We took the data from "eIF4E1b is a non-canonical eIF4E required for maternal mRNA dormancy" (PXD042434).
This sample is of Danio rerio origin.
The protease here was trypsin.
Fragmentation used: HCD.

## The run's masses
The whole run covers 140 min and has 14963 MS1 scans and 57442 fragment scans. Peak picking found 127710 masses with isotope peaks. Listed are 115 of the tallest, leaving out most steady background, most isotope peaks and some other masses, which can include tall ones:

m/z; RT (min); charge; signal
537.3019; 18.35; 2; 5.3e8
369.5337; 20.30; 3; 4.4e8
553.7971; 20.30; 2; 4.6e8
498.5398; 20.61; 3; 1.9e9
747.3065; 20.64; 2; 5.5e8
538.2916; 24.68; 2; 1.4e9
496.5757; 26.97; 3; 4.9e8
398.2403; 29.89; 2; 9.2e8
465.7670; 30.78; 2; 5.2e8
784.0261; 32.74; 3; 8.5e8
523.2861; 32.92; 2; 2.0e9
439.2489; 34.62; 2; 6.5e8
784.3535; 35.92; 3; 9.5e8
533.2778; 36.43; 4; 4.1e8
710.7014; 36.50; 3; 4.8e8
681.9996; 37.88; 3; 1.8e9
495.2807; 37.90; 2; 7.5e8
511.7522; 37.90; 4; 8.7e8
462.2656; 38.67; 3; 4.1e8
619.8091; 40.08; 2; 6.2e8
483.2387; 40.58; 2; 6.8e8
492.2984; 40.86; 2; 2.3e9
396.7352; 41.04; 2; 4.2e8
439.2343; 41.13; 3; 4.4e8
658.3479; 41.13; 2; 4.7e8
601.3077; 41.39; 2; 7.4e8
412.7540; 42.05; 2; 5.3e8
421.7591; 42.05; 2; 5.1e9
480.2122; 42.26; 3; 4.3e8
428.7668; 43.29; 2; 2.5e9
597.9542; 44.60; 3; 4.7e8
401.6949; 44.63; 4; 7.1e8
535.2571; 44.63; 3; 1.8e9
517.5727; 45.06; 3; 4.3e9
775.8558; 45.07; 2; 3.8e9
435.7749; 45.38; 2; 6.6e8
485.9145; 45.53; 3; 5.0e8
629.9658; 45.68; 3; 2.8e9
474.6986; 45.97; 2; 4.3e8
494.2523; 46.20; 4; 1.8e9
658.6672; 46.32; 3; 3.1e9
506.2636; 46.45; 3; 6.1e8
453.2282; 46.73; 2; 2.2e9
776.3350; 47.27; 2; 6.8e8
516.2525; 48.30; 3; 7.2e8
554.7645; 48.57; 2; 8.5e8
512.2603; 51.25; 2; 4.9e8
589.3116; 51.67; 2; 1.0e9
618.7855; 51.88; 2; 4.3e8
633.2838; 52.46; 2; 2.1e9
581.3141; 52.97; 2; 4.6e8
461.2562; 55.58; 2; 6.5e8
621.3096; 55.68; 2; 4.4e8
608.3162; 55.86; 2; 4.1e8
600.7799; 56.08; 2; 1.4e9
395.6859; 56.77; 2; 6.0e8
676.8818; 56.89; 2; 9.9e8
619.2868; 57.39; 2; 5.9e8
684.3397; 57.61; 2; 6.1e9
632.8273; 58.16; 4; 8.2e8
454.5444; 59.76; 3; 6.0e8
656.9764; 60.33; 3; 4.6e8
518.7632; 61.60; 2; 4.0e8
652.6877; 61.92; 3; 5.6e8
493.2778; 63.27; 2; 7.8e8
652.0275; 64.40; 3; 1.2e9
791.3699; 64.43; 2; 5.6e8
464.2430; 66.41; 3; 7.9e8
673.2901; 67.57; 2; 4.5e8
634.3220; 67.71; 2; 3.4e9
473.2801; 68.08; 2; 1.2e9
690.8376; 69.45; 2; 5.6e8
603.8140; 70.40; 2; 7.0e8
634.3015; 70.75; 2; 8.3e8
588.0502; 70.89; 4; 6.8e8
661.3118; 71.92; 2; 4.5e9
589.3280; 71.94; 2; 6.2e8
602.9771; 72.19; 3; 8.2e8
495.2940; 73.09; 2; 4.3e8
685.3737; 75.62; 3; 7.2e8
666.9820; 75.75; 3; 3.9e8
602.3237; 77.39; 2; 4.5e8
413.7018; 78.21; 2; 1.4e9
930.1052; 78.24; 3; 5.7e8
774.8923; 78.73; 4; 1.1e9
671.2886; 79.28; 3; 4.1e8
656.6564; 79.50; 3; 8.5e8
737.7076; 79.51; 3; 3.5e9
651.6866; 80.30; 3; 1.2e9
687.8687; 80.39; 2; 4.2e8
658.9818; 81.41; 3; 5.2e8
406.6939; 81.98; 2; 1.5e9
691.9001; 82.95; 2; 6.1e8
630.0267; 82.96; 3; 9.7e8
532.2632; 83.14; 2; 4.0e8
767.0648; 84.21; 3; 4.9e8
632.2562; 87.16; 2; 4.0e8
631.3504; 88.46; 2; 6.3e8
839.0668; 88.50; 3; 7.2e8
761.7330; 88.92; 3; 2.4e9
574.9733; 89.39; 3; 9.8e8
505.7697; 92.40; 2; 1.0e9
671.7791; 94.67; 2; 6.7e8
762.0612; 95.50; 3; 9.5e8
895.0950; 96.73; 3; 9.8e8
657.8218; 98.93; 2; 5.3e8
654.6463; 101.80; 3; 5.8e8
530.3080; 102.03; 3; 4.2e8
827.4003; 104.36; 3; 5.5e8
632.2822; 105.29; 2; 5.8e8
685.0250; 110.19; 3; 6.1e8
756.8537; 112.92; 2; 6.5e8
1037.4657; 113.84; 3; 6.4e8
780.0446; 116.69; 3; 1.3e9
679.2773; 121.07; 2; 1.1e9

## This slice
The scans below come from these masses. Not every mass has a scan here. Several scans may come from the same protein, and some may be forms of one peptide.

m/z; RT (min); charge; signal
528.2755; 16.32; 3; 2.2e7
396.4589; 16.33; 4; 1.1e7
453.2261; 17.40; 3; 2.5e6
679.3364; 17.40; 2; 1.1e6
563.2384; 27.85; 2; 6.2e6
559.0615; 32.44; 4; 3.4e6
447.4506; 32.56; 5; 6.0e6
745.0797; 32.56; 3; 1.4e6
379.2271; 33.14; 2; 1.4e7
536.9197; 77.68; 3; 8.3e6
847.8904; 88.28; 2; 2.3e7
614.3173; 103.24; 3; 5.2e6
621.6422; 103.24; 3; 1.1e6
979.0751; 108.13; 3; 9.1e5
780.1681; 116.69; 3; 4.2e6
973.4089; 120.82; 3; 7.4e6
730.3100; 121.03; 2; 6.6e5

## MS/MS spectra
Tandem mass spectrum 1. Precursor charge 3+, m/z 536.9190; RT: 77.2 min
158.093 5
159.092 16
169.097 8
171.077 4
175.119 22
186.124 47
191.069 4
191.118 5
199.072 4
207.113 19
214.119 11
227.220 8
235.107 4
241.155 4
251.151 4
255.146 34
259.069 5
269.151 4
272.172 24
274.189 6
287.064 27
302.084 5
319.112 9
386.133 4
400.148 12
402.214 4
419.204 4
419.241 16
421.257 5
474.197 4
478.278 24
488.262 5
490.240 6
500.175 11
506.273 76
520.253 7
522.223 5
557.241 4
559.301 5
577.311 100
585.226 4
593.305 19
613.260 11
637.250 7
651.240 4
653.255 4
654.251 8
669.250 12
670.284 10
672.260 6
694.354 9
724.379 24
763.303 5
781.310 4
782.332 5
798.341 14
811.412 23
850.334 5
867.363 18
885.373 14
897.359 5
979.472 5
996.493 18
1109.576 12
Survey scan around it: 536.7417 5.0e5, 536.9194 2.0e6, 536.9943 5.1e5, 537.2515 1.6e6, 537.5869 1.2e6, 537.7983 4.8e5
Peak assignments:
* 158.09 = y1-NH3
* 175.12 = y1
* 186.12 = a2
* 207.11 = internal SF-CO
* 214.12 = b2
* 235.11 = internal SF
* 251.15 = internal HL
* 255.15 = y2-NH3
* 259.07 = internal C[+45.9877]H-CO
* 272.17 = y2
* 287.06 = internal C[+45.9877]H
* 386.13 = internal VC[+45.9877]H
* 400.15 = internal C[+45.9877]HL
* 402.21 = y3-NH3
* 419.24 = y3
* 488.26 = y4-H2O
* 490.24 = y9-NH3^2+
* 500.18 = b4
* 506.27 = y4
* 559.30 = y5-H2O
* 577.31 = y5
* 613.26 = b5
* 653.26 = b6-NH3
* 670.28 = b6
* 724.38 = y6
* 781.31 = b7-NH3
* 798.34 = b7
* 811.41 = y7
* 867.36 = b8-H2O
* 885.37 = b8
* 979.47 = y9-NH3
* 996.49 = y9
* 1109.58 = y10
Best hit: NVC[+45.9877]HLGQSFASFPR
Confidence: 90%
Protein: Tudor domain-containing 6 (tdrd6, F1R237)

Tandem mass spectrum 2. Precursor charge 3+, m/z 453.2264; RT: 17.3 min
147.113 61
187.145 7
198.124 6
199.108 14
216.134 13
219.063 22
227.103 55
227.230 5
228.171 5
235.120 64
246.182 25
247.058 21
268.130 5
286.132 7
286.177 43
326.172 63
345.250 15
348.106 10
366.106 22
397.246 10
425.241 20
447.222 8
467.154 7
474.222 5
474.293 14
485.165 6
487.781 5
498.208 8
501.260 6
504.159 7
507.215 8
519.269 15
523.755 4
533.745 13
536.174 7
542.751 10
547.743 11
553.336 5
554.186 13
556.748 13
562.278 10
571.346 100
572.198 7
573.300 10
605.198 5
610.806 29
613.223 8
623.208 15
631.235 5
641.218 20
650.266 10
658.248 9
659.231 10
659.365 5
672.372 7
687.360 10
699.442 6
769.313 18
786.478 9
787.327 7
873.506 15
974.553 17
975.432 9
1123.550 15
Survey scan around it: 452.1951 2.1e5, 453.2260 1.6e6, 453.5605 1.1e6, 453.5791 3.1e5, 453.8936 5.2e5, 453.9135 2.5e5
Peak assignments:
* 147.11 = y1
* 198.12 = internal SK-H2O
* 199.11 = internal PE-CO
* 216.13 = internal SK
* 219.06 = internal PC[+45.9877]-CO
* 227.10 = internal PE
* 228.17 = y2-H2O
* 235.12 = b2
* 246.18 = y2
* 247.06 = internal PC[+45.9877]
* 286.18 = y5^2+
* 326.17 = internal PEV
* 345.25 = y3
* 348.11 = internal PC[+45.9877]T
* 366.11 = b3-H2O
* 425.24 = internal PEVV
* 447.22 = parent-H2O^3+
* 467.15 = b4-H2O
* 474.29 = y4
* 485.17 = b4
* 487.78 = y9^2+
* 498.21 = b9-H2O^2+
* 507.22 = b9^2+
* 547.74 = b10-H2O^2+
* 553.34 = y5-H2O
* 554.19 = b5-H2O
* 556.75 = b10^2+
* 562.28 = y10^2+
* 571.35 = y5
* 572.20 = b5
* 610.81 = y11^2+
* 631.24 = a6
* 641.22 = b6-H2O
* 650.27 = internal PC[+45.9877]TSSK
* 659.23 = b6
* 699.44 = y6
* 769.31 = b7-H2O
* 786.48 = y7
* 787.33 = b7
* 873.51 = y8
* 974.55 = y9
* 1123.55 = y10
Best hit: HPC[+45.9877]TSSKPEVVK
Confidence: 90%
Protein: Tudor domain-containing 6 (tdrd6, F1R237)

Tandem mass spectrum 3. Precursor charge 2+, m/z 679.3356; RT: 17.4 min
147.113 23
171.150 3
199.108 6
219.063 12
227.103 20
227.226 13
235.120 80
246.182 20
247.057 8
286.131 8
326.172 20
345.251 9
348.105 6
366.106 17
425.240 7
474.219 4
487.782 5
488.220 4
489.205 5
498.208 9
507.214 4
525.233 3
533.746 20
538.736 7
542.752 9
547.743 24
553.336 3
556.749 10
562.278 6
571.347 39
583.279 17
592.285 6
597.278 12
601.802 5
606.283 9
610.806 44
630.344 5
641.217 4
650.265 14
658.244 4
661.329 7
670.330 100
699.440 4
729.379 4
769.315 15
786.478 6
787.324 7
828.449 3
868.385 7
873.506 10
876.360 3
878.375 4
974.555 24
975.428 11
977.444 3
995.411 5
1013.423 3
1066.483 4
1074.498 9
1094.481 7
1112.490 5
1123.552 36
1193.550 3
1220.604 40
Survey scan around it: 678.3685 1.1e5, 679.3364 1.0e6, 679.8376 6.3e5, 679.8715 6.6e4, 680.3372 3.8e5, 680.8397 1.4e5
Same neutral mass as scan 2, in a different charge state and at about the same time. The peaks in common include scan 2's y6, y7, y8, y9, y9^2+, y10, y10^2+ and y11^2+.
Peak assignments:
* 147.11 = y1
* 199.11 = internal PE-CO
* 219.06 = internal PC[+45.9877]-CO
* 227.10 = internal PE
* 235.12 = b2
* 246.18 = y2
* 247.06 = internal PC[+45.9877]
* 326.17 = internal PEV
* 345.25 = y3
* 348.11 = internal PC[+45.9877]T
* 366.11 = b3-H2O
* 425.24 = internal PEVV
* 487.78 = y9^2+
* 498.21 = b9-H2O^2+
* 507.21 = b9^2+
* 547.74 = b10-H2O^2+
* 553.34 = y5-H2O
* 556.75 = b10^2+
* 562.28 = y10^2+
* 571.35 = y5
* 597.28 = b11-H2O^2+
* 601.80 = y11-H2O^2+
* 606.28 = b11^2+
* 610.81 = y11^2+
* 641.22 = b6-H2O
* 650.27 = internal PC[+45.9877]TSSK
* 670.33 = parent-H2O^2+
* 699.44 = y6
* 769.32 = b7-H2O
* 786.48 = y7
* 787.32 = b7
* 873.51 = y8
* 974.56 = y9
* 995.41 = b9-H2O
* 1013.42 = b9
* 1094.48 = b10-H2O
* 1112.49 = b10
* 1123.55 = y10
* 1193.55 = b11-H2O
* 1220.60 = y11
Best hit: HPC[+45.9877]TSSKPEVVK
Confidence: 90%
Protein: Tudor domain-containing 6 (tdrd6, F1R237)

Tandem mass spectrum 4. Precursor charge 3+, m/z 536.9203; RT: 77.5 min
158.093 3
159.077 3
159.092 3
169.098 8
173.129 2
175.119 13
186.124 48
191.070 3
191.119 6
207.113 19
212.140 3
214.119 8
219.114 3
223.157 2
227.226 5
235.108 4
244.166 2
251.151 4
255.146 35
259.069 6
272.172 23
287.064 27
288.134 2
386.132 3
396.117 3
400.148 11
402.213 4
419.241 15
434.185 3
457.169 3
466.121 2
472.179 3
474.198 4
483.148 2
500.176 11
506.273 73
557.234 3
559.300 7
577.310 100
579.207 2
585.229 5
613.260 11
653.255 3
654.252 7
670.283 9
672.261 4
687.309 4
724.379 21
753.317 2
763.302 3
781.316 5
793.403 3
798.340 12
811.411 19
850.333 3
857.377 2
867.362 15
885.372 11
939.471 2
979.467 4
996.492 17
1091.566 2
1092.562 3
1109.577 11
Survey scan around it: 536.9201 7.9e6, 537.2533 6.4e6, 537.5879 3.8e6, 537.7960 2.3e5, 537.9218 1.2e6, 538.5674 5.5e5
The same precursor as scan 1 and at about the same time. Shared peaks include scan 1's y2, y3, y4, y5, y6, y7, y9 and y10.
Peak assignments:
* 158.09 = y1-NH3
* 159.08 = internal AS
* 175.12 = y1
* 186.12 = a2
* 191.12 = internal FA-CO
* 207.11 = internal SF-CO
* 214.12 = b2
* 219.11 = internal FA
* 223.16 = internal HL-CO
* 235.11 = internal SF
* 251.15 = internal HL
* 255.15 = y2-NH3
* 259.07 = internal C[+45.9877]H-CO
* 272.17 = y2
* 287.06 = internal C[+45.9877]H
* 386.13 = internal VC[+45.9877]H
* 400.15 = internal C[+45.9877]HL
* 402.21 = y3-NH3
* 419.24 = y3
* 434.19 = b8-H2O^2+
* 457.17 = internal C[+45.9877]HLG
* 472.18 = a4
* 483.15 = b4-NH3
* 500.18 = b4
* 506.27 = y4
* 559.30 = y5-H2O
* 577.31 = y5
* 613.26 = b5
* 653.26 = b6-NH3
* 670.28 = b6
* 724.38 = y6
* 781.32 = b7-NH3
* 793.40 = y7-H2O
* 798.34 = b7
* 811.41 = y7
* 857.38 = a8
* 867.36 = b8-H2O
* 885.37 = b8
* 939.47 = y8
* 979.47 = y9-NH3
* 996.49 = y9
* 1091.57 = y10-H2O
* 1092.56 = y10-H2O M+1
* 1109.58 = y10
Best hit: NVC[+45.9877]HLGQSFASFPR
Confidence: 90%
Protein: Tudor domain-containing 6 (tdrd6, F1R237)

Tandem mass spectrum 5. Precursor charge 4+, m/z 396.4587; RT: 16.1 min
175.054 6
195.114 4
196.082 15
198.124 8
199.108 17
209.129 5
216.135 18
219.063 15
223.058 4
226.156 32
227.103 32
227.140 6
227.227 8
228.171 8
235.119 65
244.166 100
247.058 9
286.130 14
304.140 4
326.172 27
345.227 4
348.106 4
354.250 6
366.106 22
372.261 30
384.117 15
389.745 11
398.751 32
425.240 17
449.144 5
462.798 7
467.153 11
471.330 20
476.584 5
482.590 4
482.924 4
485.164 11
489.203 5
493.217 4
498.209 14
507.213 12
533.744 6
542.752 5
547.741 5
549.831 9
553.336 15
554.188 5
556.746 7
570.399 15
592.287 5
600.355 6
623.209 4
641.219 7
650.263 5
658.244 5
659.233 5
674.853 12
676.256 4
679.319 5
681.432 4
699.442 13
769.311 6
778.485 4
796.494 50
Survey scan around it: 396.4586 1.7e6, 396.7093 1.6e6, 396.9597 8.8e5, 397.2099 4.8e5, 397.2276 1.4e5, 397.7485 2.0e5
Against scan 2, this peptide measures about 225.15 Da heavier. The peaks in common include that scan's b2, b4, b6, b9^2+ and b10^2+. Shifted by that mass: that scan's y1 to 372.26 (y3 here), y2 to 471.33 (y4 here), y3 to 570.40 (y5 here), y4 to 699.44 (y6 here), y5 to 796.49 (y7 here).
Peak assignments:
* 198.12 = internal SK-H2O
* 199.11 = internal PE-CO
* 216.14 = internal SK
* 219.06 = internal PC[+45.9877]-CO
* 226.16 = y2-H2O
* 227.10 = internal PE
* 227.14 = y2-NH3
* 228.17 = internal VK
* 235.12 = b2
* 244.17 = y2
* 247.06 = internal PC[+45.9877]
* 326.17 = internal PEV
* 348.11 = internal PC[+45.9877]T
* 354.25 = y3-H2O
* 366.11 = b3-H2O
* 372.26 = y3
* 384.12 = b3
* 389.75 = y7-H2O^2+
* 398.75 = y7^2+
* 425.24 = internal PEVV
* 462.80 = y8^2+
* 467.15 = b4-H2O
* 471.33 = y4
* 482.59 = y13^3+
* 482.92 = y13^3+ M+1
* 485.16 = b4
* 498.21 = b9-H2O^2+
* 507.21 = b9^2+
* 547.74 = b10-H2O^2+
* 549.83 = y10^2+
* 553.34 = internal PEVVK
* 554.19 = b5-H2O
* 556.75 = b10^2+
* 570.40 = y5
* 600.36 = y11^2+
* 641.22 = b6-H2O
* 650.26 = internal PC[+45.9877]TSSK
* 659.23 = b6
* 674.85 = y12^2+
* 681.43 = y6-H2O
* 699.44 = y6
* 769.31 = b7-H2O
* 778.49 = y7-H2O
* 796.49 = y7
Best hit: HPC[+45.9877]TSSKPEVVKPK
Confidence: 90%
Protein: Tudor domain-containing 6 (tdrd6, F1R237)

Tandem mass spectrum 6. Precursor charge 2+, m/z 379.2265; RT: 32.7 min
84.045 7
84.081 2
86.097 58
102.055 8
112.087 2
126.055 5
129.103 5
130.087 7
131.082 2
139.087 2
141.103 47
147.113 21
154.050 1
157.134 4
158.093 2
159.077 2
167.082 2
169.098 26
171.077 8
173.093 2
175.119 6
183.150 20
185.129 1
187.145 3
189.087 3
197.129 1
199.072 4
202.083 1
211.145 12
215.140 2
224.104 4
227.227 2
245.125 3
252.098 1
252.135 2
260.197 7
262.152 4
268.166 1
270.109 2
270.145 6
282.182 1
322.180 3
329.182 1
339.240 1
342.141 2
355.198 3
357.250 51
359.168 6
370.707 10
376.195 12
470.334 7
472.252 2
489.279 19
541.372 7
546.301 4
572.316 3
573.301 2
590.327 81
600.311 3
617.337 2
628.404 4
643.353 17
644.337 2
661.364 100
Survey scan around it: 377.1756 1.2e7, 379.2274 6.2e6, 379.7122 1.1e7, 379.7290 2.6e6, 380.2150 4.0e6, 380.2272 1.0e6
Peak assignments:
* 84.05 = immonium E-H2O
* 84.08 = immonium K-NH3
* 86.10 = immonium L/I
* 102.06 = a1
* 129.10 = y1-H2O
* 130.09 = y1-NH3
* 147.11 = y1
* 189.09 = a2
* 199.07 = b2-H2O
* 260.20 = y2
* 270.11 = b3-H2O
* 282.18 = internal ALP
* 339.24 = y3-H2O
* 357.25 = y3
* 470.33 = y4
* 541.37 = y5
* 628.40 = y6
Best hit: ESALPIK
Confidence: 99%
Protein: Tudor domain-containing 6 (tdrd6, F1R237) (or a close relative)

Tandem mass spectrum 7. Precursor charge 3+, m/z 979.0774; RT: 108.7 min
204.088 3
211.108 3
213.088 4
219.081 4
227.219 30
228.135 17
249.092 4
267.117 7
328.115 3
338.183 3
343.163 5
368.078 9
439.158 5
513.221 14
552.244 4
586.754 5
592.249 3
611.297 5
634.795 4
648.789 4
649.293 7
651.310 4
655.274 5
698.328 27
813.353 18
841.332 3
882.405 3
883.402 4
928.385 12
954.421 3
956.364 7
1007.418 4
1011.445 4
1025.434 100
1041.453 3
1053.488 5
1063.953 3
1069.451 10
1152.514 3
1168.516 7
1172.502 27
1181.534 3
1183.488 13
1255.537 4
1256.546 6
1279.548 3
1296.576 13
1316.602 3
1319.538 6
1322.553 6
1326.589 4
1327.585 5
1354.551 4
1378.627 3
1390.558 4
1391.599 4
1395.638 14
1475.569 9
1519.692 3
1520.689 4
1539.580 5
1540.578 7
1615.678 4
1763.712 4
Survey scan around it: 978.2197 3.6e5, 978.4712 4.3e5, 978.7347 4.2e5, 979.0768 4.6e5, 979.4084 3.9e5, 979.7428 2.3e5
Peak assignments:
* 211.11 = b2-NH3
* 213.09 = internal PD
* 219.08 = internal AM[+15.9949]
* 228.14 = b2
* 328.12 = internal PDD
* 338.18 = y2
* 343.16 = b3
* 368.08 = internal C[+45.9877]AM[+15.9949]
* 439.16 = internal HEGD
* 513.22 = y8^2+
* 586.75 = y9^2+
* 592.25 = b11^2+
* 611.30 = y4
* 648.79 = b12^2+
* 649.29 = b12^2+ M+1
* 698.33 = y5
* 813.35 = y6
* 882.41 = b8
* 883.40 = b8 M+1
* 928.39 = y7
* 1007.42 = y8-H2O
* 1011.45 = b9
* 1025.43 = y8
* 1172.50 = y9
* 1183.49 = b11
* 1255.54 = y10-CH4SO
* 1256.55 = y10-CH4SO M+1
* 1279.55 = b12-NH3
* 1296.58 = b12
* 1319.54 = y10
* 1378.63 = b13-NH3
* 1395.64 = b13
* 1475.57 = y12-CH4SO
* 1539.58 = y12
* 1540.58 = y12 M+1
* 1615.68 = b15
Best hit: NIDSSDIHEGDLVC[+45.9877]AM[+15.9949]FPDDSSWYR with an M+1 precursor
Confidence: 90%
Protein: Tudor domain-containing 6 (tdrd6, F1R237)

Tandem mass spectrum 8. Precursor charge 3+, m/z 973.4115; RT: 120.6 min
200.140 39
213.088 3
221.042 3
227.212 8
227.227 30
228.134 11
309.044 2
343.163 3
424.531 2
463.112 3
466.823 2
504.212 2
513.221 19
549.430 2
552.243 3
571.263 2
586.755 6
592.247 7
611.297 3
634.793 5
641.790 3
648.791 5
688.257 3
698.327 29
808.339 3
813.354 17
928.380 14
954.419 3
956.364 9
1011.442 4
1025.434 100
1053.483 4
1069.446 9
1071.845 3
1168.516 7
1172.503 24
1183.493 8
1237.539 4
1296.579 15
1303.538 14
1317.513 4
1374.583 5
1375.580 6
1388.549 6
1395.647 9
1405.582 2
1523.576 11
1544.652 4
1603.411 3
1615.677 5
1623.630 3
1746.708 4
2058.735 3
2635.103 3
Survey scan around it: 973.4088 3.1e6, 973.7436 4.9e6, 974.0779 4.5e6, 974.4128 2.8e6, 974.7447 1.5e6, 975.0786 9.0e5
Peak assignments:
* 200.14 = a2
* 213.09 = internal PD
* 221.04 = internal C[+45.9877]A
* 228.13 = b2
* 343.16 = b3
* 504.21 = y8-H2O^2+
* 513.22 = y8^2+
* 586.76 = y9^2+
* 592.25 = b11^2+
* 611.30 = y4
* 648.79 = b12^2+
* 688.26 = internal PDDSSW
* 698.33 = y5
* 808.34 = b15^2+
* 813.35 = y6
* 928.38 = y7
* 1011.44 = b9
* 1025.43 = y8
* 1172.50 = y9
* 1183.49 = b11
* 1296.58 = b12
* 1303.54 = y10
* 1374.58 = y11
* 1375.58 = y11 M+1
* 1395.65 = b13
* 1523.58 = y12
* 1544.65 = b14
* 1615.68 = b15
* 1746.71 = b16
Best hit: NIDSSDIHEGDLVC[+45.9877]AMFPDDSSWYR
Confidence: 90%
Protein: Tudor domain-containing 6 (tdrd6, F1R237)

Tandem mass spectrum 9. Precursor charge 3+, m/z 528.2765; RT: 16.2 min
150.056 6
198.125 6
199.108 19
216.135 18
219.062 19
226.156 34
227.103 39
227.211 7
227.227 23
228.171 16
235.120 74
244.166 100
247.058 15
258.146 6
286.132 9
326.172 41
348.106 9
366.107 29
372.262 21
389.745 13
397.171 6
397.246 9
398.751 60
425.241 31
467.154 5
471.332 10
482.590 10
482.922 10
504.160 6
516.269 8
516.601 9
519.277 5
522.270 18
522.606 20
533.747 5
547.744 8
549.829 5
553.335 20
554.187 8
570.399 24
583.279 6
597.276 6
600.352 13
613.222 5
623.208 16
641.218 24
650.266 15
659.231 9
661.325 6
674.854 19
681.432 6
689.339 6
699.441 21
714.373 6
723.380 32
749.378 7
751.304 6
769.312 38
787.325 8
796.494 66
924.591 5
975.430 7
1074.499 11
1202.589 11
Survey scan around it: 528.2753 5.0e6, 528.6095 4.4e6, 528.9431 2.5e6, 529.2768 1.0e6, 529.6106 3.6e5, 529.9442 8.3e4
The same neutral mass as scan 5, at another charge and at about the same time. The peaks in common include scan 5's y5, y6, y7, y7^2+, y10^2+, y11^2+, y12^2+ and y13^3+.
Peak assignments:
* 198.13 = internal SK-H2O
* 199.11 = internal PE-CO
* 216.14 = internal SK
* 219.06 = internal PC[+45.9877]-CO
* 226.16 = y2-H2O
* 227.10 = internal PE
* 228.17 = internal VK
* 235.12 = b2
* 244.17 = y2
* 247.06 = internal PC[+45.9877]
* 326.17 = internal PEV
* 348.11 = internal PC[+45.9877]T
* 366.11 = b3-H2O
* 372.26 = y3
* 389.75 = y7-H2O^2+
* 398.75 = y7^2+
* 425.24 = internal PEVV
* 467.15 = b4-H2O
* 471.33 = y4
* 482.59 = y13^3+
* 482.92 = y13^3+ M+1
* 522.27 = parent-H2O^3+
* 522.61 = parent-H2O^3+ M+1
* 547.74 = b10-H2O^2+
* 549.83 = y10^2+
* 553.34 = internal PEVVK
* 554.19 = b5-H2O
* 570.40 = y5
* 597.28 = b11-H2O^2+
* 600.35 = y11^2+
* 641.22 = b6-H2O
* 650.27 = internal PC[+45.9877]TSSK
* 659.23 = b6
* 661.33 = b12-H2O^2+
* 674.85 = y12^2+
* 681.43 = y6-H2O
* 699.44 = y6
* 714.37 = y13-H2O^2+
* 723.38 = y13^2+
* 769.31 = b7-H2O
* 787.33 = b7
* 796.49 = y7
* 924.59 = y8
Best hit: HPC[+45.9877]TSSKPEVVKPK
Confidence: 90%
Protein: Tudor domain-containing 6 (tdrd6, F1R237)

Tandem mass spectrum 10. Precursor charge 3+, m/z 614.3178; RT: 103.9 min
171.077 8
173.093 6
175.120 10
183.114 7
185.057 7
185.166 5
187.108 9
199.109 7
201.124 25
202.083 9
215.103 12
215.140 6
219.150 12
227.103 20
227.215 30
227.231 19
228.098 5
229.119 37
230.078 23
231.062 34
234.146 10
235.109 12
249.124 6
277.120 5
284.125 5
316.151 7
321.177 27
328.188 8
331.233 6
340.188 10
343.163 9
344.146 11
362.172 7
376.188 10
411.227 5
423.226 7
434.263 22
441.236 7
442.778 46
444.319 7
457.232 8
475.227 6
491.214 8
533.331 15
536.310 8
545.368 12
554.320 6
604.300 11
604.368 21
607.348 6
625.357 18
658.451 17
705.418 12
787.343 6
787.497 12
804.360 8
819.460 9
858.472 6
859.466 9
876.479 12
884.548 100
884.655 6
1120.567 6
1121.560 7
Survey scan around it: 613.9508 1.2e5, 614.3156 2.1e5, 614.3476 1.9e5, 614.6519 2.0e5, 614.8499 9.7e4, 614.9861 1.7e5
Peak assignments:
* 201.12 = a2
* 229.12 = b2
* 234.15 = y2
* 321.18 = y3
* 328.19 = b3
* 344.15 = internal DVE
* 362.17 = internal FVD
* 376.19 = internal VEF
* 434.26 = y4
* 457.23 = b4
* 491.21 = internal DVEF
* 533.33 = y5
* 604.30 = b5
* 604.37 = y6
* 705.42 = y7
* 819.46 = y8
* 858.47 = y9-H2O
* 876.48 = y9
* 1120.57 = y11-H2O
* 1121.56 = y11-NH3
Best hit: IDVEFVDFGNTAVISSK
Confidence: 99%
Protein: Tudor domain-containing 6 (tdrd6, F1R237)

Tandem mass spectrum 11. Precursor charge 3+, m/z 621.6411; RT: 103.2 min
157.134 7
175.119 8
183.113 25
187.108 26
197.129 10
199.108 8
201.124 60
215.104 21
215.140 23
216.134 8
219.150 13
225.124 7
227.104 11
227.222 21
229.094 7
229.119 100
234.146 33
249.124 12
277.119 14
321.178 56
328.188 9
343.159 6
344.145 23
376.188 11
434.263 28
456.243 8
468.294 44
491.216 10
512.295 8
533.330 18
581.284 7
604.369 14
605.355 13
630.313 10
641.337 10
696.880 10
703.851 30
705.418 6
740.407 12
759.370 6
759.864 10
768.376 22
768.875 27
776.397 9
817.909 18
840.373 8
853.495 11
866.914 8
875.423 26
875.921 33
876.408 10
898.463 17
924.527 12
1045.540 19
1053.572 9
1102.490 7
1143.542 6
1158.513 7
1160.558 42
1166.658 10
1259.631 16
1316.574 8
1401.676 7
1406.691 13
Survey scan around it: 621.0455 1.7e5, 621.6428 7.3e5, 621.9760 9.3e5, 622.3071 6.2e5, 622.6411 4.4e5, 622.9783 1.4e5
Relative to scan 10, the neutral mass is about 21.97 Da heavier. Shared peaks include that scan's b2, b3, y2, y3, y4, y5, y6 and y7.
Peak assignments:
* 187.11 = internal DV-CO
* 201.12 = a2
* 215.10 = internal DV
* 216.13 = y2-H2O
* 229.12 = b2
* 234.15 = y2
* 249.12 = internal EF-CO
* 277.12 = internal EF
* 321.18 = y3
* 328.19 = b3
* 344.15 = internal DVE
* 376.19 = internal VEF
* 434.26 = y4
* 491.22 = internal DVEF
* 533.33 = y5
* 604.37 = y6
* 630.31 = y12^2+
* 703.85 = y13^2+
* 705.42 = y7
* 759.37 = y14-H2O^2+
* 759.86 = y14-NH3^2+
* 768.38 = y14^2+
* 768.88 = y14^2+ M+1
* 817.91 = y15^2+
* 840.37 = b7
* 866.91 = y16-NH3^2+
* 875.42 = y16^2+
* 875.92 = y16^2+ M+1
* 1143.54 = y11-NH3
* 1158.51 = b10
* 1160.56 = y11
* 1259.63 = y12
* 1406.69 = y13
Best hit: IDVEFVDFGNTAVISSK with a sodium ion in place of a proton (+21.982 Da); the site is not settled
Confidence: 90%
Protein: Tudor domain-containing 6 (tdrd6, F1R237)

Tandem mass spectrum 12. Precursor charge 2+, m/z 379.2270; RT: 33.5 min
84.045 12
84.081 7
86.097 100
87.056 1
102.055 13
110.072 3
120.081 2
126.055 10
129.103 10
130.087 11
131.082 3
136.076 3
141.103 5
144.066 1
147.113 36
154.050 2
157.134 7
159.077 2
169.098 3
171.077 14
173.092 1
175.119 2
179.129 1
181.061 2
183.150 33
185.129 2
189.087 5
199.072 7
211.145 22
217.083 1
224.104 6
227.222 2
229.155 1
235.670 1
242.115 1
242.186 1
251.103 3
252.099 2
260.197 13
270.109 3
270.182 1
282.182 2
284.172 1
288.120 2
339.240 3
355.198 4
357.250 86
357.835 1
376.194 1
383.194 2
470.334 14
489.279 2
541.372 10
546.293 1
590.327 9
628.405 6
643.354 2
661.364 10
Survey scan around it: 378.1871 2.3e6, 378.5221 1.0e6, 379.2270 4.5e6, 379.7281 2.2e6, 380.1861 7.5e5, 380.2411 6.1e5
The same precursor as scan 6. Shared peaks include that scan's y1, y2, y3, y4, y5 and y6.
Peak assignments:
* 84.05 = immonium E-H2O
* 84.08 = immonium K-NH3
* 86.10 = immonium L/I
* 102.06 = a1
* 129.10 = y1-H2O
* 130.09 = y1-NH3
* 131.08 = internal SA-CO
* 147.11 = y1
* 157.13 = internal AL-CO
* 159.08 = internal SA
* 183.15 = internal LP-CO
* 185.13 = internal AL
* 189.09 = a2
* 199.07 = b2-H2O
* 211.15 = internal LP
* 217.08 = b2
* 235.67 = y4^2+
* 242.19 = y2-H2O
* 260.20 = y2
* 270.11 = b3-H2O
* 282.18 = internal ALP
* 288.12 = b3
* 339.24 = y3-H2O
* 357.25 = y3
* 383.19 = b4-H2O
* 470.33 = y4
* 541.37 = y5
* 628.41 = y6
Best hit: ESALPIK
Confidence: 99%
Protein: Tudor domain-containing 6 (tdrd6, F1R237) (or a close relative)

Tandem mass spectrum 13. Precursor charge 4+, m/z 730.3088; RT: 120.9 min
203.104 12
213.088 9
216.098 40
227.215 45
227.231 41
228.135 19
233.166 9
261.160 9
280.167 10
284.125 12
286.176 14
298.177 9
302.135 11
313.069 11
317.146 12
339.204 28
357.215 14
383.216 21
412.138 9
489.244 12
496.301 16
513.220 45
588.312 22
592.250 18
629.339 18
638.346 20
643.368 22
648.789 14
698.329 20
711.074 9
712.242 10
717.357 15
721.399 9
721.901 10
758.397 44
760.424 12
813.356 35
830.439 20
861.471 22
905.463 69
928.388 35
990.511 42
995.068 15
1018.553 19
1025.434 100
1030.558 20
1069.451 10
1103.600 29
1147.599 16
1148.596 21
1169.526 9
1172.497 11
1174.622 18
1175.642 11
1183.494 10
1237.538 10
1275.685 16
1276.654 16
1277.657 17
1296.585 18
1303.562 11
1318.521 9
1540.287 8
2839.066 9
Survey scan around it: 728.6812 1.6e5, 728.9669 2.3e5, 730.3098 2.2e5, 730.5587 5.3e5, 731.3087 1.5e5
The same neutral mass as scan 8, in a different charge state and at about the same time. Recurring here: scan 8's b12^2+, y5, y6, y7, y8, y8^2+, y9 and y10.
Peak assignments:
* 228.14 = b2
* 513.22 = y8^2+
* 592.25 = b11^2+
* 648.79 = b12^2+
* 698.33 = y5
* 813.36 = y6
* 928.39 = y7
* 1025.43 = y8
* 1172.50 = y9
* 1183.49 = b11
* 1296.59 = b12
* 1303.56 = y10
Best hit: NIDSSDIHEGDLVC[+45.9877]AMFPDDSSWYR
Confidence: 90%
Protein: Tudor domain-containing 6 (tdrd6, F1R237)

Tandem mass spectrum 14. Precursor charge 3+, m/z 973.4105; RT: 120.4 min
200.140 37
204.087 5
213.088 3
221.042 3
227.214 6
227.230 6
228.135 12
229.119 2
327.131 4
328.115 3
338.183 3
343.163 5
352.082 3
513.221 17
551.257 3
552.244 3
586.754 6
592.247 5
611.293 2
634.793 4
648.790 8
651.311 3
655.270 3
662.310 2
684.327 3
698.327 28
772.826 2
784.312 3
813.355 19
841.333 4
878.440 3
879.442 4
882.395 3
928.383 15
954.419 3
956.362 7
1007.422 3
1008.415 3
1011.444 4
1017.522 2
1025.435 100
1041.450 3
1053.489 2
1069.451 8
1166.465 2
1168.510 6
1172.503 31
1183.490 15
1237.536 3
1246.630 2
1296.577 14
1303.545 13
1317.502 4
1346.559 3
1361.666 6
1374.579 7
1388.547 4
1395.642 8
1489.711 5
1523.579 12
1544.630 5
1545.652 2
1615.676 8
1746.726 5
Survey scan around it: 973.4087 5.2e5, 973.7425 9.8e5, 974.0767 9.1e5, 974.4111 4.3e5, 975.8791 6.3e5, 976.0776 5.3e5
Same precursor as scan 8 and at about the same time. Recurring here: that scan's y7, y8, y8^2+, y9, y9^2+, y10, y11 and y12.
Peak assignments:
* 200.14 = a2
* 213.09 = internal PD
* 221.04 = internal C[+45.9877]A
* 228.14 = b2
* 229.12 = internal ID
* 328.12 = internal PDD
* 338.18 = y2
* 343.16 = b3
* 352.08 = internal C[+45.9877]AM
* 513.22 = y8^2+
* 586.75 = y9^2+
* 592.25 = b11^2+
* 611.29 = y4
* 648.79 = b12^2+
* 698.33 = y5
* 772.83 = b14^2+
* 813.36 = y6
* 882.40 = b8
* 928.38 = y7
* 1007.42 = y8-H2O
* 1008.42 = y8-NH3
* 1011.44 = b9
* 1025.44 = y8
* 1166.47 = b11-NH3
* 1172.50 = y9
* 1183.49 = b11
* 1296.58 = b12
* 1303.55 = y10
* 1374.58 = y11
* 1395.64 = b13
* 1523.58 = y12
* 1544.63 = b14
* 1615.68 = b15
* 1746.73 = b16
Best hit: NIDSSDIHEGDLVC[+45.9877]AMFPDDSSWYR
Confidence: 90%
Protein: Tudor domain-containing 6 (tdrd6, F1R237)

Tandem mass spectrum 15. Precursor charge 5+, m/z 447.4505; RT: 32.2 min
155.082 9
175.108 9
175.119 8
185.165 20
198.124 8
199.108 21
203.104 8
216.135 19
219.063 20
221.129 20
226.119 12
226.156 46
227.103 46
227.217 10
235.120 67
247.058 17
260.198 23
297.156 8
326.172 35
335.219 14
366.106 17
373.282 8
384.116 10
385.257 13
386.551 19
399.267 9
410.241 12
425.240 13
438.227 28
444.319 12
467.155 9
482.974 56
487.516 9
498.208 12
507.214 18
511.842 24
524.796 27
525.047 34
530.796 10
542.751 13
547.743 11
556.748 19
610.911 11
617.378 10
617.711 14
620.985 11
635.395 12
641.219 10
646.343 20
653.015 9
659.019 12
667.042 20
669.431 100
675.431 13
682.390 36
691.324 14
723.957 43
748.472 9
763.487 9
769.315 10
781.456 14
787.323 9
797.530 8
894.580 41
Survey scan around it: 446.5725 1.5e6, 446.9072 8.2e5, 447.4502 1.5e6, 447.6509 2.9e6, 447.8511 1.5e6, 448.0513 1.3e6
Compared with scan 9, this peptide measures about 650.41 Da heavier. Recurring here: scan 9's b2 and b7. Moved by the same mass, divided by the ion's charge: scan 9's y2 to 894.58 (y8 here), y7^2+ to 723.96 (y13^2+ here).
Peak assignments:
* 198.12 = internal PQ-CO
* 199.11 = internal PE-CO
* 216.14 = internal SK
* 219.06 = internal PC[+45.9877]-CO
* 226.12 = internal PQ
* 226.16 = internal KP
* 227.10 = internal PE
* 235.12 = b2
* 247.06 = internal PC[+45.9877]
* 260.20 = y2
* 297.16 = internal PQA
* 326.17 = internal PEV
* 335.22 = y6^2+
* 366.11 = b3-H2O
* 373.28 = y3
* 384.12 = b3
* 399.27 = y7^2+
* 410.24 = internal PQAL
* 425.24 = internal PEVV
* 444.32 = y4
* 467.16 = b4-H2O
* 482.97 = y13^3+
* 498.21 = b9-H2O^2+
* 507.21 = b9^2+
* 511.84 = y9^2+
* 547.74 = b10-H2O^2+
* 556.75 = b10^2+
* 610.91 = y11^2+
* 617.38 = y17^3+
* 617.71 = y17^3+ M+1
* 620.99 = b17^3+
* 641.22 = b6-H2O
* 667.04 = y18^3+
* 669.43 = y6
* 675.43 = y12^2+
* 723.96 = y13^2+
* 769.32 = b7-H2O
* 787.32 = b7
* 797.53 = y7
* 894.58 = y8
Best hit: HPC[+45.9877]TSSKPEVVKPKPQALLK
Confidence: 90%
Protein: Tudor domain-containing 6 (tdrd6, F1R237)

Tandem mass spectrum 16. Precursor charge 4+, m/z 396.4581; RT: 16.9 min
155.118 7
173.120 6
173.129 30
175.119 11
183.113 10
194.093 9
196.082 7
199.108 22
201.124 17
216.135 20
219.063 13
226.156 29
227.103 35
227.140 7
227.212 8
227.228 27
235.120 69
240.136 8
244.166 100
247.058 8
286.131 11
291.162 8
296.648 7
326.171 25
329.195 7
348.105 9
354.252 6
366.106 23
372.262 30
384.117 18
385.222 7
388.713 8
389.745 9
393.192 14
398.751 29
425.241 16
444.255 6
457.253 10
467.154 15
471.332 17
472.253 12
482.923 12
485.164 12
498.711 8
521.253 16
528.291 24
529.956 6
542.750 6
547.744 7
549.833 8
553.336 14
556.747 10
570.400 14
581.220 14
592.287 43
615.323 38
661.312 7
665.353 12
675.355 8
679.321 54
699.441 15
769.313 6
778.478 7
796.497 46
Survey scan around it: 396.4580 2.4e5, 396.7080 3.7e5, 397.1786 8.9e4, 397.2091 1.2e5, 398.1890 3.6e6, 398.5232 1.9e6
The same precursor as scan 5. Recurring here: that scan's y2, y3, y4, y5, y6, y7, y7^2+ and y10^2+.
Peak assignments:
* 199.11 = internal PE-CO
* 216.14 = internal SK
* 219.06 = internal PC[+45.9877]-CO
* 226.16 = y2-H2O
* 227.10 = internal PE
* 227.14 = y2-NH3
* 235.12 = b2
* 244.17 = y2
* 247.06 = internal PC[+45.9877]
* 326.17 = internal PEV
* 348.11 = internal PC[+45.9877]T
* 354.25 = y3-H2O
* 366.11 = b3-H2O
* 372.26 = y3
* 384.12 = b3
* 389.75 = y7-H2O^2+
* 398.75 = y7^2+
* 425.24 = internal PEVV
* 467.15 = b4-H2O
* 471.33 = y4
* 485.16 = b4
* 547.74 = b10-H2O^2+
* 549.83 = y10^2+
* 553.34 = internal PEVVK
* 556.75 = b10^2+
* 570.40 = y5
* 699.44 = y6
* 769.31 = b7-H2O
* 778.48 = y7-H2O
* 796.50 = y7
Best hit: HPC[+45.9877]TSSKPEVVKPK
Confidence: 90%
Protein: Tudor domain-containing 6 (tdrd6, F1R237)

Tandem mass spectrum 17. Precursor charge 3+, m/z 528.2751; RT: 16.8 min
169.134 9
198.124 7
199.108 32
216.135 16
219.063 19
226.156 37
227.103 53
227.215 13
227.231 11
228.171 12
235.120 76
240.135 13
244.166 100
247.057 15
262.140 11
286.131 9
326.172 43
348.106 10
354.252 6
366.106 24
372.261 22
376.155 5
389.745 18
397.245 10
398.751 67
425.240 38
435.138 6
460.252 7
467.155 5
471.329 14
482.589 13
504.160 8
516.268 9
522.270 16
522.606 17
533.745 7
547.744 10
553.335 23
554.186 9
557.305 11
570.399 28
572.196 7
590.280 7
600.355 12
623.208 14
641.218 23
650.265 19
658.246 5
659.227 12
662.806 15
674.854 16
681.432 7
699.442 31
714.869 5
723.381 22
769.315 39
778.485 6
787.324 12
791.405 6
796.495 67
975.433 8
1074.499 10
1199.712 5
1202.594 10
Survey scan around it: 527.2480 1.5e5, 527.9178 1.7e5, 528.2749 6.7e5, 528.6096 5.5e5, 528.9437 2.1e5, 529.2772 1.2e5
The same neutral mass as scan 16, in a different charge state and at about the same time. The peaks in common include that scan's b2, y2, y3, y4, y5, y6, y7 and y7^2+.
Peak assignments:
* 198.12 = internal SK-H2O
* 199.11 = internal PE-CO
* 216.14 = internal SK
* 219.06 = internal PC[+45.9877]-CO
* 226.16 = y2-H2O
* 227.10 = internal PE
* 228.17 = internal VK
* 235.12 = b2
* 244.17 = y2
* 247.06 = internal PC[+45.9877]
* 326.17 = internal PEV
* 348.11 = internal PC[+45.9877]T
* 354.25 = y3-H2O
* 366.11 = b3-H2O
* 372.26 = y3
* 389.75 = y7-H2O^2+
* 398.75 = y7^2+
* 425.24 = internal PEVV
* 435.14 = internal PC[+45.9877]TS
* 467.16 = b4-H2O
* 471.33 = y4
* 482.59 = y13^3+
* 522.27 = parent-H2O^3+
* 522.61 = parent-H2O^3+ M+1
* 547.74 = b10-H2O^2+
* 553.34 = internal PEVVK
* 554.19 = b5-H2O
* 570.40 = y5
* 572.20 = b5
* 600.36 = y11^2+
* 641.22 = b6-H2O
* 650.27 = internal PC[+45.9877]TSSK
* 659.23 = b6
* 674.85 = y12^2+
* 681.43 = y6-H2O
* 699.44 = y6
* 714.87 = y13-NH3^2+
* 723.38 = y13^2+
* 769.32 = b7-H2O
* 778.49 = y7-H2O
* 787.32 = b7
* 796.50 = y7
* 1199.71 = y11
Best hit: HPC[+45.9877]TSSKPEVVKPK
Confidence: 90%
Protein: Tudor domain-containing 6 (tdrd6, F1R237)

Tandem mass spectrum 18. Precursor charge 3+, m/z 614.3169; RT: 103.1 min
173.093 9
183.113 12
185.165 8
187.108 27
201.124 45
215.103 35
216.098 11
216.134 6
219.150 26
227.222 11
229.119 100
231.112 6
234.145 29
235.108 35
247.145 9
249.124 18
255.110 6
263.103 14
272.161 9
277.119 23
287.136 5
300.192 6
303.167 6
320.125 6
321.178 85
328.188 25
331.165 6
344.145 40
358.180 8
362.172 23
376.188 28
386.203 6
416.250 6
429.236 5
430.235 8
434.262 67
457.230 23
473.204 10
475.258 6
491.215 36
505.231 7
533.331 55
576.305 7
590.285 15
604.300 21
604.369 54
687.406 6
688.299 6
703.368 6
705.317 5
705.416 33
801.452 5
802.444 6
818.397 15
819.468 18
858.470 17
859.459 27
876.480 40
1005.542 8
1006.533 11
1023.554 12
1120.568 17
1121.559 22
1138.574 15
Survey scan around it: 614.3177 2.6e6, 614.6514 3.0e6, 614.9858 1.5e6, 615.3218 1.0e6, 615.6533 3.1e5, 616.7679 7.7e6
The same precursor as scan 10. Recurring here: that scan's b5, y2, y3, y4, y5, y6, y7 and y9.
Peak assignments:
* 173.09 = internal TA
* 187.11 = internal DV-CO
* 201.12 = a2
* 215.10 = internal DV
* 216.10 = internal NT
* 216.13 = y2-H2O
* 219.15 = internal FV-CO
* 229.12 = b2
* 234.15 = y2
* 235.11 = internal DF-CO
* 247.15 = internal FV
* 249.12 = internal EF-CO
* 263.10 = internal DF
* 272.16 = internal TAV
* 277.12 = internal EF
* 287.14 = internal NTA
* 300.19 = a3
* 303.17 = y3-H2O
* 320.13 = internal DFG
* 321.18 = y3
* 328.19 = b3
* 344.15 = internal DVE
* 358.18 = internal VEF-H2O
* 362.17 = internal FVD
* 376.19 = internal VEF
* 386.20 = internal NTAV
* 416.25 = y4-H2O
* 429.24 = a4
* 430.24 = y9-NH3^2+
* 434.26 = y4
* 457.23 = b4
* 475.26 = internal VEFV
* 491.22 = internal DVEF
* 533.33 = y5
* 576.31 = a5
* 604.30 = b5
* 604.37 = y6
* 687.41 = y7-H2O
* 703.37 = b6
* 705.42 = y7
* 801.45 = y8-H2O
* 818.40 = b7
* 858.47 = y9-H2O
* 859.46 = y9-NH3
* 876.48 = y9
* 1005.54 = y10-H2O
* 1023.55 = y10
* 1120.57 = y11-H2O
* 1121.56 = y11-NH3
* 1138.57 = y11
Best hit: IDVEFVDFGNTAVISSK
Confidence: 99%
Protein: Tudor domain-containing 6 (tdrd6, F1R237)

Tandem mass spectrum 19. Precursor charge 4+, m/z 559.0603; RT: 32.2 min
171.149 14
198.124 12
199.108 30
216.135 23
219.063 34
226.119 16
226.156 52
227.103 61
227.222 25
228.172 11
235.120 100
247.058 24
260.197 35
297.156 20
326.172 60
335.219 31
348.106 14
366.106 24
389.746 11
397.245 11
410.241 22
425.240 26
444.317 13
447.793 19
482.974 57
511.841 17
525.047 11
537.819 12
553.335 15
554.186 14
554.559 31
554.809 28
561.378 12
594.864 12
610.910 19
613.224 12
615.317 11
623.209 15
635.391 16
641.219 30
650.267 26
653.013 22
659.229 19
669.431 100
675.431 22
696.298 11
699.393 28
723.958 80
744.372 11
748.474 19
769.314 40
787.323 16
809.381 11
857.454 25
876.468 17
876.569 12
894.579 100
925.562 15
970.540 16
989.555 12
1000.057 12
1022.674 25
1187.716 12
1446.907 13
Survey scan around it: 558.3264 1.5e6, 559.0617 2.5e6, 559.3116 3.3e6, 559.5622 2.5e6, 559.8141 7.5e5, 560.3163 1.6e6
Same neutral mass as scan 15, at another charge and at about the same time. The peaks in common include that scan's y6, y6^2+, y8, y9^2+, y11^2+, y12^2+, y13^2+ and y13^3+.
Peak assignments:
* 198.12 = internal PQ-CO
* 199.11 = internal PE-CO
* 216.14 = internal SK
* 219.06 = internal PC[+45.9877]-CO
* 226.12 = internal PQ
* 226.16 = internal KP
* 227.10 = internal PE
* 228.17 = internal VK
* 235.12 = b2
* 247.06 = internal PC[+45.9877]
* 260.20 = y2
* 297.16 = internal PQA
* 326.17 = internal PEV
* 335.22 = y6^2+
* 348.11 = internal PC[+45.9877]T
* 366.11 = b3-H2O
* 410.24 = internal PQAL
* 425.24 = internal PEVV
* 444.32 = y4
* 447.79 = y8^2+
* 482.97 = y13^3+
* 511.84 = y9^2+
* 553.34 = internal PEVVK
* 554.19 = b5-H2O
* 554.56 = parent-H2O^4+
* 554.81 = parent-NH3^4+
* 561.38 = y10^2+
* 610.91 = y11^2+
* 635.39 = internal PKPQAL
* 641.22 = b6-H2O
* 650.27 = internal PC[+45.9877]TSSK
* 659.23 = b6
* 669.43 = y6
* 675.43 = y12^2+
* 699.39 = y19^3+
* 723.96 = y13^2+
* 769.31 = b7-H2O
* 787.32 = b7
* 894.58 = y8
* 925.56 = y17^2+
* 1000.06 = y18^2+
* 1022.67 = y9
* 1446.91 = y13
Best hit: HPC[+45.9877]TSSKPEVVKPKPQALLK
Confidence: 90%
Protein: Tudor domain-containing 6 (tdrd6, F1R237)

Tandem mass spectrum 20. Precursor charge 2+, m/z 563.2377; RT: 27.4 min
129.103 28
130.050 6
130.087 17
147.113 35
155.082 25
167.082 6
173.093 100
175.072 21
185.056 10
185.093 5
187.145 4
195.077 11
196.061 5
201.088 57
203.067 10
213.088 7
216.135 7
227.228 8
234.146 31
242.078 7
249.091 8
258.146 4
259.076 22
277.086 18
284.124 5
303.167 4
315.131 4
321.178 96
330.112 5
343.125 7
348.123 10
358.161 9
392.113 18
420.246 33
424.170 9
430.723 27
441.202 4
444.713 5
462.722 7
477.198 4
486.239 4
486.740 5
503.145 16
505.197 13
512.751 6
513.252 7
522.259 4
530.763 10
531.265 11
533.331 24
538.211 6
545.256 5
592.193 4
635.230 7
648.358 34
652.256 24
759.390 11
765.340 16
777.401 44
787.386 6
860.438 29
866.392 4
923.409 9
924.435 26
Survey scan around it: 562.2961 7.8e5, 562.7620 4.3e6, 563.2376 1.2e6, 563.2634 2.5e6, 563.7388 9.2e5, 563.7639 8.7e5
Peak assignments:
* 129.10 = y1-H2O
* 130.09 = y1-NH3
* 147.11 = y1
* 175.07 = a2
* 185.06 = b2-H2O
* 203.07 = b2
* 242.08 = b3-H2O
* 258.15 = y2-NH3
* 343.13 = b4-H2O
* 424.17 = y3
* 538.21 = y4
* 635.23 = y5-NH3
* 652.26 = y5
* 765.34 = y6
* 866.39 = y7
* 923.41 = y8
Best hit: DSGTINNC[+45.9877]QK
Confidence: 90%
Protein: Tudor domain-containing 6 (tdrd6, F1R237)
Probably co-isolated: AEM(+15.99)EDLVSSK (2+, m/z 562.76): b2 201.09, y2 234.15, y3 321.18, b3 348.12, y4 420.25, y5 533.33, b5 592.19, y6 648.36, y7 777.40, y8 924.44

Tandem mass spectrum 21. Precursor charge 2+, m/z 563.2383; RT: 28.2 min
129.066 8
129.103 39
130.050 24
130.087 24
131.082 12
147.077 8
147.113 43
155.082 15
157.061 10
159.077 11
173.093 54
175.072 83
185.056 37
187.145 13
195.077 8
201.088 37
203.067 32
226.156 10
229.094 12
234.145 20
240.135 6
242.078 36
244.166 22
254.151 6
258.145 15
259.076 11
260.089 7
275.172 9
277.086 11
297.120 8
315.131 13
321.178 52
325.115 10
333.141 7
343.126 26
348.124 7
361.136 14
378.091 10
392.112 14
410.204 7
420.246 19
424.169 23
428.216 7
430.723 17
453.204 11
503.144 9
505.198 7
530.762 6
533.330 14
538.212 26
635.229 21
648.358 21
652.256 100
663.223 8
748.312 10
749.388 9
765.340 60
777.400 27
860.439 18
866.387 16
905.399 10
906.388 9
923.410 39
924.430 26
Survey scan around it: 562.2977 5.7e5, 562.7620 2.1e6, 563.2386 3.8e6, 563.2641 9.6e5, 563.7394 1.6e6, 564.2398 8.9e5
The same precursor as scan 20. The peaks in common include that scan's b2, y1, y3, y4, y5, y6, y7 and y8.
Peak assignments:
* 129.10 = y1-H2O
* 130.09 = y1-NH3
* 131.08 = internal GT-CO
* 147.11 = y1
* 159.08 = internal GT
* 175.07 = a2
* 185.06 = b2-H2O
* 203.07 = b2
* 229.09 = internal NN
* 242.08 = b3-H2O
* 258.15 = y2-NH3
* 260.09 = b3
* 275.17 = y2
* 333.14 = a4
* 343.13 = b4-H2O
* 361.14 = b4
* 378.09 = internal NNC[+45.9877]
* 424.17 = y3
* 453.20 = y8-H2O^2+
* 538.21 = y4
* 635.23 = y5-NH3
* 652.26 = y5
* 748.31 = y6-NH3
* 765.34 = y6
* 866.39 = y7
* 905.40 = y8-H2O
* 906.39 = y8-NH3
* 923.41 = y8
Best hit: DSGTINNC[+45.9877]QK
Confidence: 90%
Protein: Tudor domain-containing 6 (tdrd6, F1R237)
Probably co-isolated: AEM(+15.99)EDLVSSK (2+, m/z 562.76): b2 201.09, y2 234.15, y3 321.18, b3 348.12, y4 420.25, y5 533.33, y6 648.36, y7 777.40

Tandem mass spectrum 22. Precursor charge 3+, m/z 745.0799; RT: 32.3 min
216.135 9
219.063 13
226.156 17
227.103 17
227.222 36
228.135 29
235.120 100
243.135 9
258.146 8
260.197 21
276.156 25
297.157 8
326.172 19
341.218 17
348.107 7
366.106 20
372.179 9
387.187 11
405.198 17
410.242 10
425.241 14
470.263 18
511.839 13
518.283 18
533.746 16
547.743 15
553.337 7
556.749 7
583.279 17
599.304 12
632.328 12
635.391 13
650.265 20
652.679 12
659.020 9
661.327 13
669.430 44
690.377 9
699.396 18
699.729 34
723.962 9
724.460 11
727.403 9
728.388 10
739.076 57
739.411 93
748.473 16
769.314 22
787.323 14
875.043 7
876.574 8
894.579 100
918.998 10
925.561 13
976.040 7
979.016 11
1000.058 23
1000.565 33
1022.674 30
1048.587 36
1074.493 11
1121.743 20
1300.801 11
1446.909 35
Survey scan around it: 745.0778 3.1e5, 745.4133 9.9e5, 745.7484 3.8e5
The same neutral mass as scan 15, at another charge and at about the same time. The peaks in common include that scan's b2, b7, b10^2+, y2, y6, y8, y9^2+ and y13^2+.
Peak assignments:
* 216.14 = internal SK
* 226.16 = internal KP
* 227.10 = internal PE
* 235.12 = b2
* 260.20 = y2
* 297.16 = internal PQA
* 326.17 = internal PEV
* 348.11 = internal PC[+45.9877]T
* 366.11 = b3-H2O
* 410.24 = internal PQAL
* 425.24 = internal PEVV
* 511.84 = y9^2+
* 547.74 = b10-H2O^2+
* 553.34 = internal PEVVK
* 556.75 = b10^2+
* 635.39 = internal PKPQAL
* 650.27 = internal PC[+45.9877]TSSK
* 661.33 = b12-H2O^2+
* 669.43 = y6
* 699.40 = y19^3+
* 699.73 = y19^3+ M+1
* 723.96 = y13^2+
* 724.46 = y13^2+ M+1
* 739.08 = parent-H2O^3+
* 739.41 = parent-NH3^3+
* 769.31 = b7-H2O
* 787.32 = b7
* 875.04 = y16^2+
* 894.58 = y8
* 925.56 = y17^2+
* 979.02 = b18-NH3^2+
* 1000.06 = y18^2+
* 1000.57 = y18^2+ M+1
* 1022.67 = y9
* 1048.59 = y19^2+
* 1121.74 = y10
* 1446.91 = y13
Best hit: HPC[+45.9877]TSSKPEVVKPKPQALLK
Confidence: 90%
Protein: Tudor domain-containing 6 (tdrd6, F1R237)

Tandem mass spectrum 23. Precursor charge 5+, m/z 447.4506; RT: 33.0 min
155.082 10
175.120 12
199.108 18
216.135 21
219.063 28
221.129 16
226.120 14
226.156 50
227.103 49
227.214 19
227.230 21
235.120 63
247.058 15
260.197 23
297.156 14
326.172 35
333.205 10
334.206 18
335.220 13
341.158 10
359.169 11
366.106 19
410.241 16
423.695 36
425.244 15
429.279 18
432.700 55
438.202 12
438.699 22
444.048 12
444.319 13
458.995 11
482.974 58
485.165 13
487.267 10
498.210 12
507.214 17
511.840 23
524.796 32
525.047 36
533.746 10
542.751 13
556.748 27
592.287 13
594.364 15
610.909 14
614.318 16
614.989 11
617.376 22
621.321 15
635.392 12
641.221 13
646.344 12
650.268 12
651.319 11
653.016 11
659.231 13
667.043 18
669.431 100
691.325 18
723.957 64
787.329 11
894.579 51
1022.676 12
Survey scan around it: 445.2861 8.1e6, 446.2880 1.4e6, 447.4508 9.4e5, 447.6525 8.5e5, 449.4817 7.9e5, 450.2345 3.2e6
Same precursor as scan 15. The peaks in common include scan 15's y6^2+, y8, y9^2+, y11^2+, y13^2+, y13^3+, y17^3+ and y18^3+.
Peak assignments:
* 199.11 = internal PE-CO
* 216.14 = internal SK
* 219.06 = internal PC[+45.9877]-CO
* 226.12 = internal PQ
* 226.16 = internal KP
* 227.10 = internal PE
* 235.12 = b2
* 247.06 = internal PC[+45.9877]
* 260.20 = y2
* 297.16 = internal PQA
* 326.17 = internal PEV
* 335.22 = y6^2+
* 366.11 = b3-H2O
* 410.24 = internal PQAL
* 425.24 = internal PEVV
* 444.05 = parent-NH3^5+
* 444.32 = y4
* 482.97 = y13^3+
* 485.17 = b4
* 498.21 = b9-H2O^2+
* 507.21 = b9^2+
* 511.84 = y9^2+
* 556.75 = b10^2+
* 610.91 = y11^2+
* 617.38 = y17^3+
* 635.39 = internal PKPQAL
* 641.22 = b6-H2O
* 650.27 = internal PC[+45.9877]TSSK
* 659.23 = b6
* 667.04 = y18^3+
* 669.43 = y6
* 723.96 = y13^2+
* 787.33 = b7
* 894.58 = y8
* 1022.68 = y9
Best hit: HPC[+45.9877]TSSKPEVVKPKPQALLK
Confidence: 90%
Protein: Tudor domain-containing 6 (tdrd6, F1R237)

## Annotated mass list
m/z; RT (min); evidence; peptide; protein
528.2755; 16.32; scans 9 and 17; HPC[+45.9877]TSSKPEVVKPK; tdrd6
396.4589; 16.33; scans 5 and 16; HPC[+45.9877]TSSKPEVVKPK; tdrd6
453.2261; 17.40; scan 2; HPC[+45.9877]TSSKPEVVK; tdrd6
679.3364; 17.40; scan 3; HPC[+45.9877]TSSKPEVVK; tdrd6
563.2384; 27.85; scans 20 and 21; DSGTINNC[+45.9877]QK; tdrd6
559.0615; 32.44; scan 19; HPC[+45.9877]TSSKPEVVKPKPQALLK; tdrd6
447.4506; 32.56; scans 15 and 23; HPC[+45.9877]TSSKPEVVKPKPQALLK; tdrd6
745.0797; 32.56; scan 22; HPC[+45.9877]TSSKPEVVKPKPQALLK; tdrd6
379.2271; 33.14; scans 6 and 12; ESALPIK; tdrd6 (or a close relative)
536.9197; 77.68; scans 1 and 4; NVC[+45.9877]HLGQSFASFPR; tdrd6
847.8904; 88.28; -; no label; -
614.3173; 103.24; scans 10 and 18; IDVEFVDFGNTAVISSK; tdrd6
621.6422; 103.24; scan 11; IDVEFVDFGNTAVISSK with a sodium ion in place of a proton (+21.982 Da) (unlocalised); tdrd6
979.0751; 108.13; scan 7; NIDSSDIHEGDLVC[+45.9877]AM[+15.9949]FPDDSSWYR with an M+1 precursor; tdrd6
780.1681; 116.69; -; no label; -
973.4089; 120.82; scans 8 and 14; NIDSSDIHEGDLVC[+45.9877]AMFPDDSSWYR; tdrd6
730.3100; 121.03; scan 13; NIDSSDIHEGDLVC[+45.9877]AMFPDDSSWYR; tdrd6

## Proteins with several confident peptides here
- Scans 1, 2, 3, 4, 5, 6, 7, 8, 9, 10, 11, 12, 13, 14, 15, 16, 17, 18, 19, 20, 21, 22 and 23: 8 peptides of Tudor domain-containing 6 (tdrd6, F1R237). These scans cover residues 1181-1190, 1203-1229, 1277-1301 and 1312-1342 of its 2117 residues. 1 of the peptides could also come from a close relative.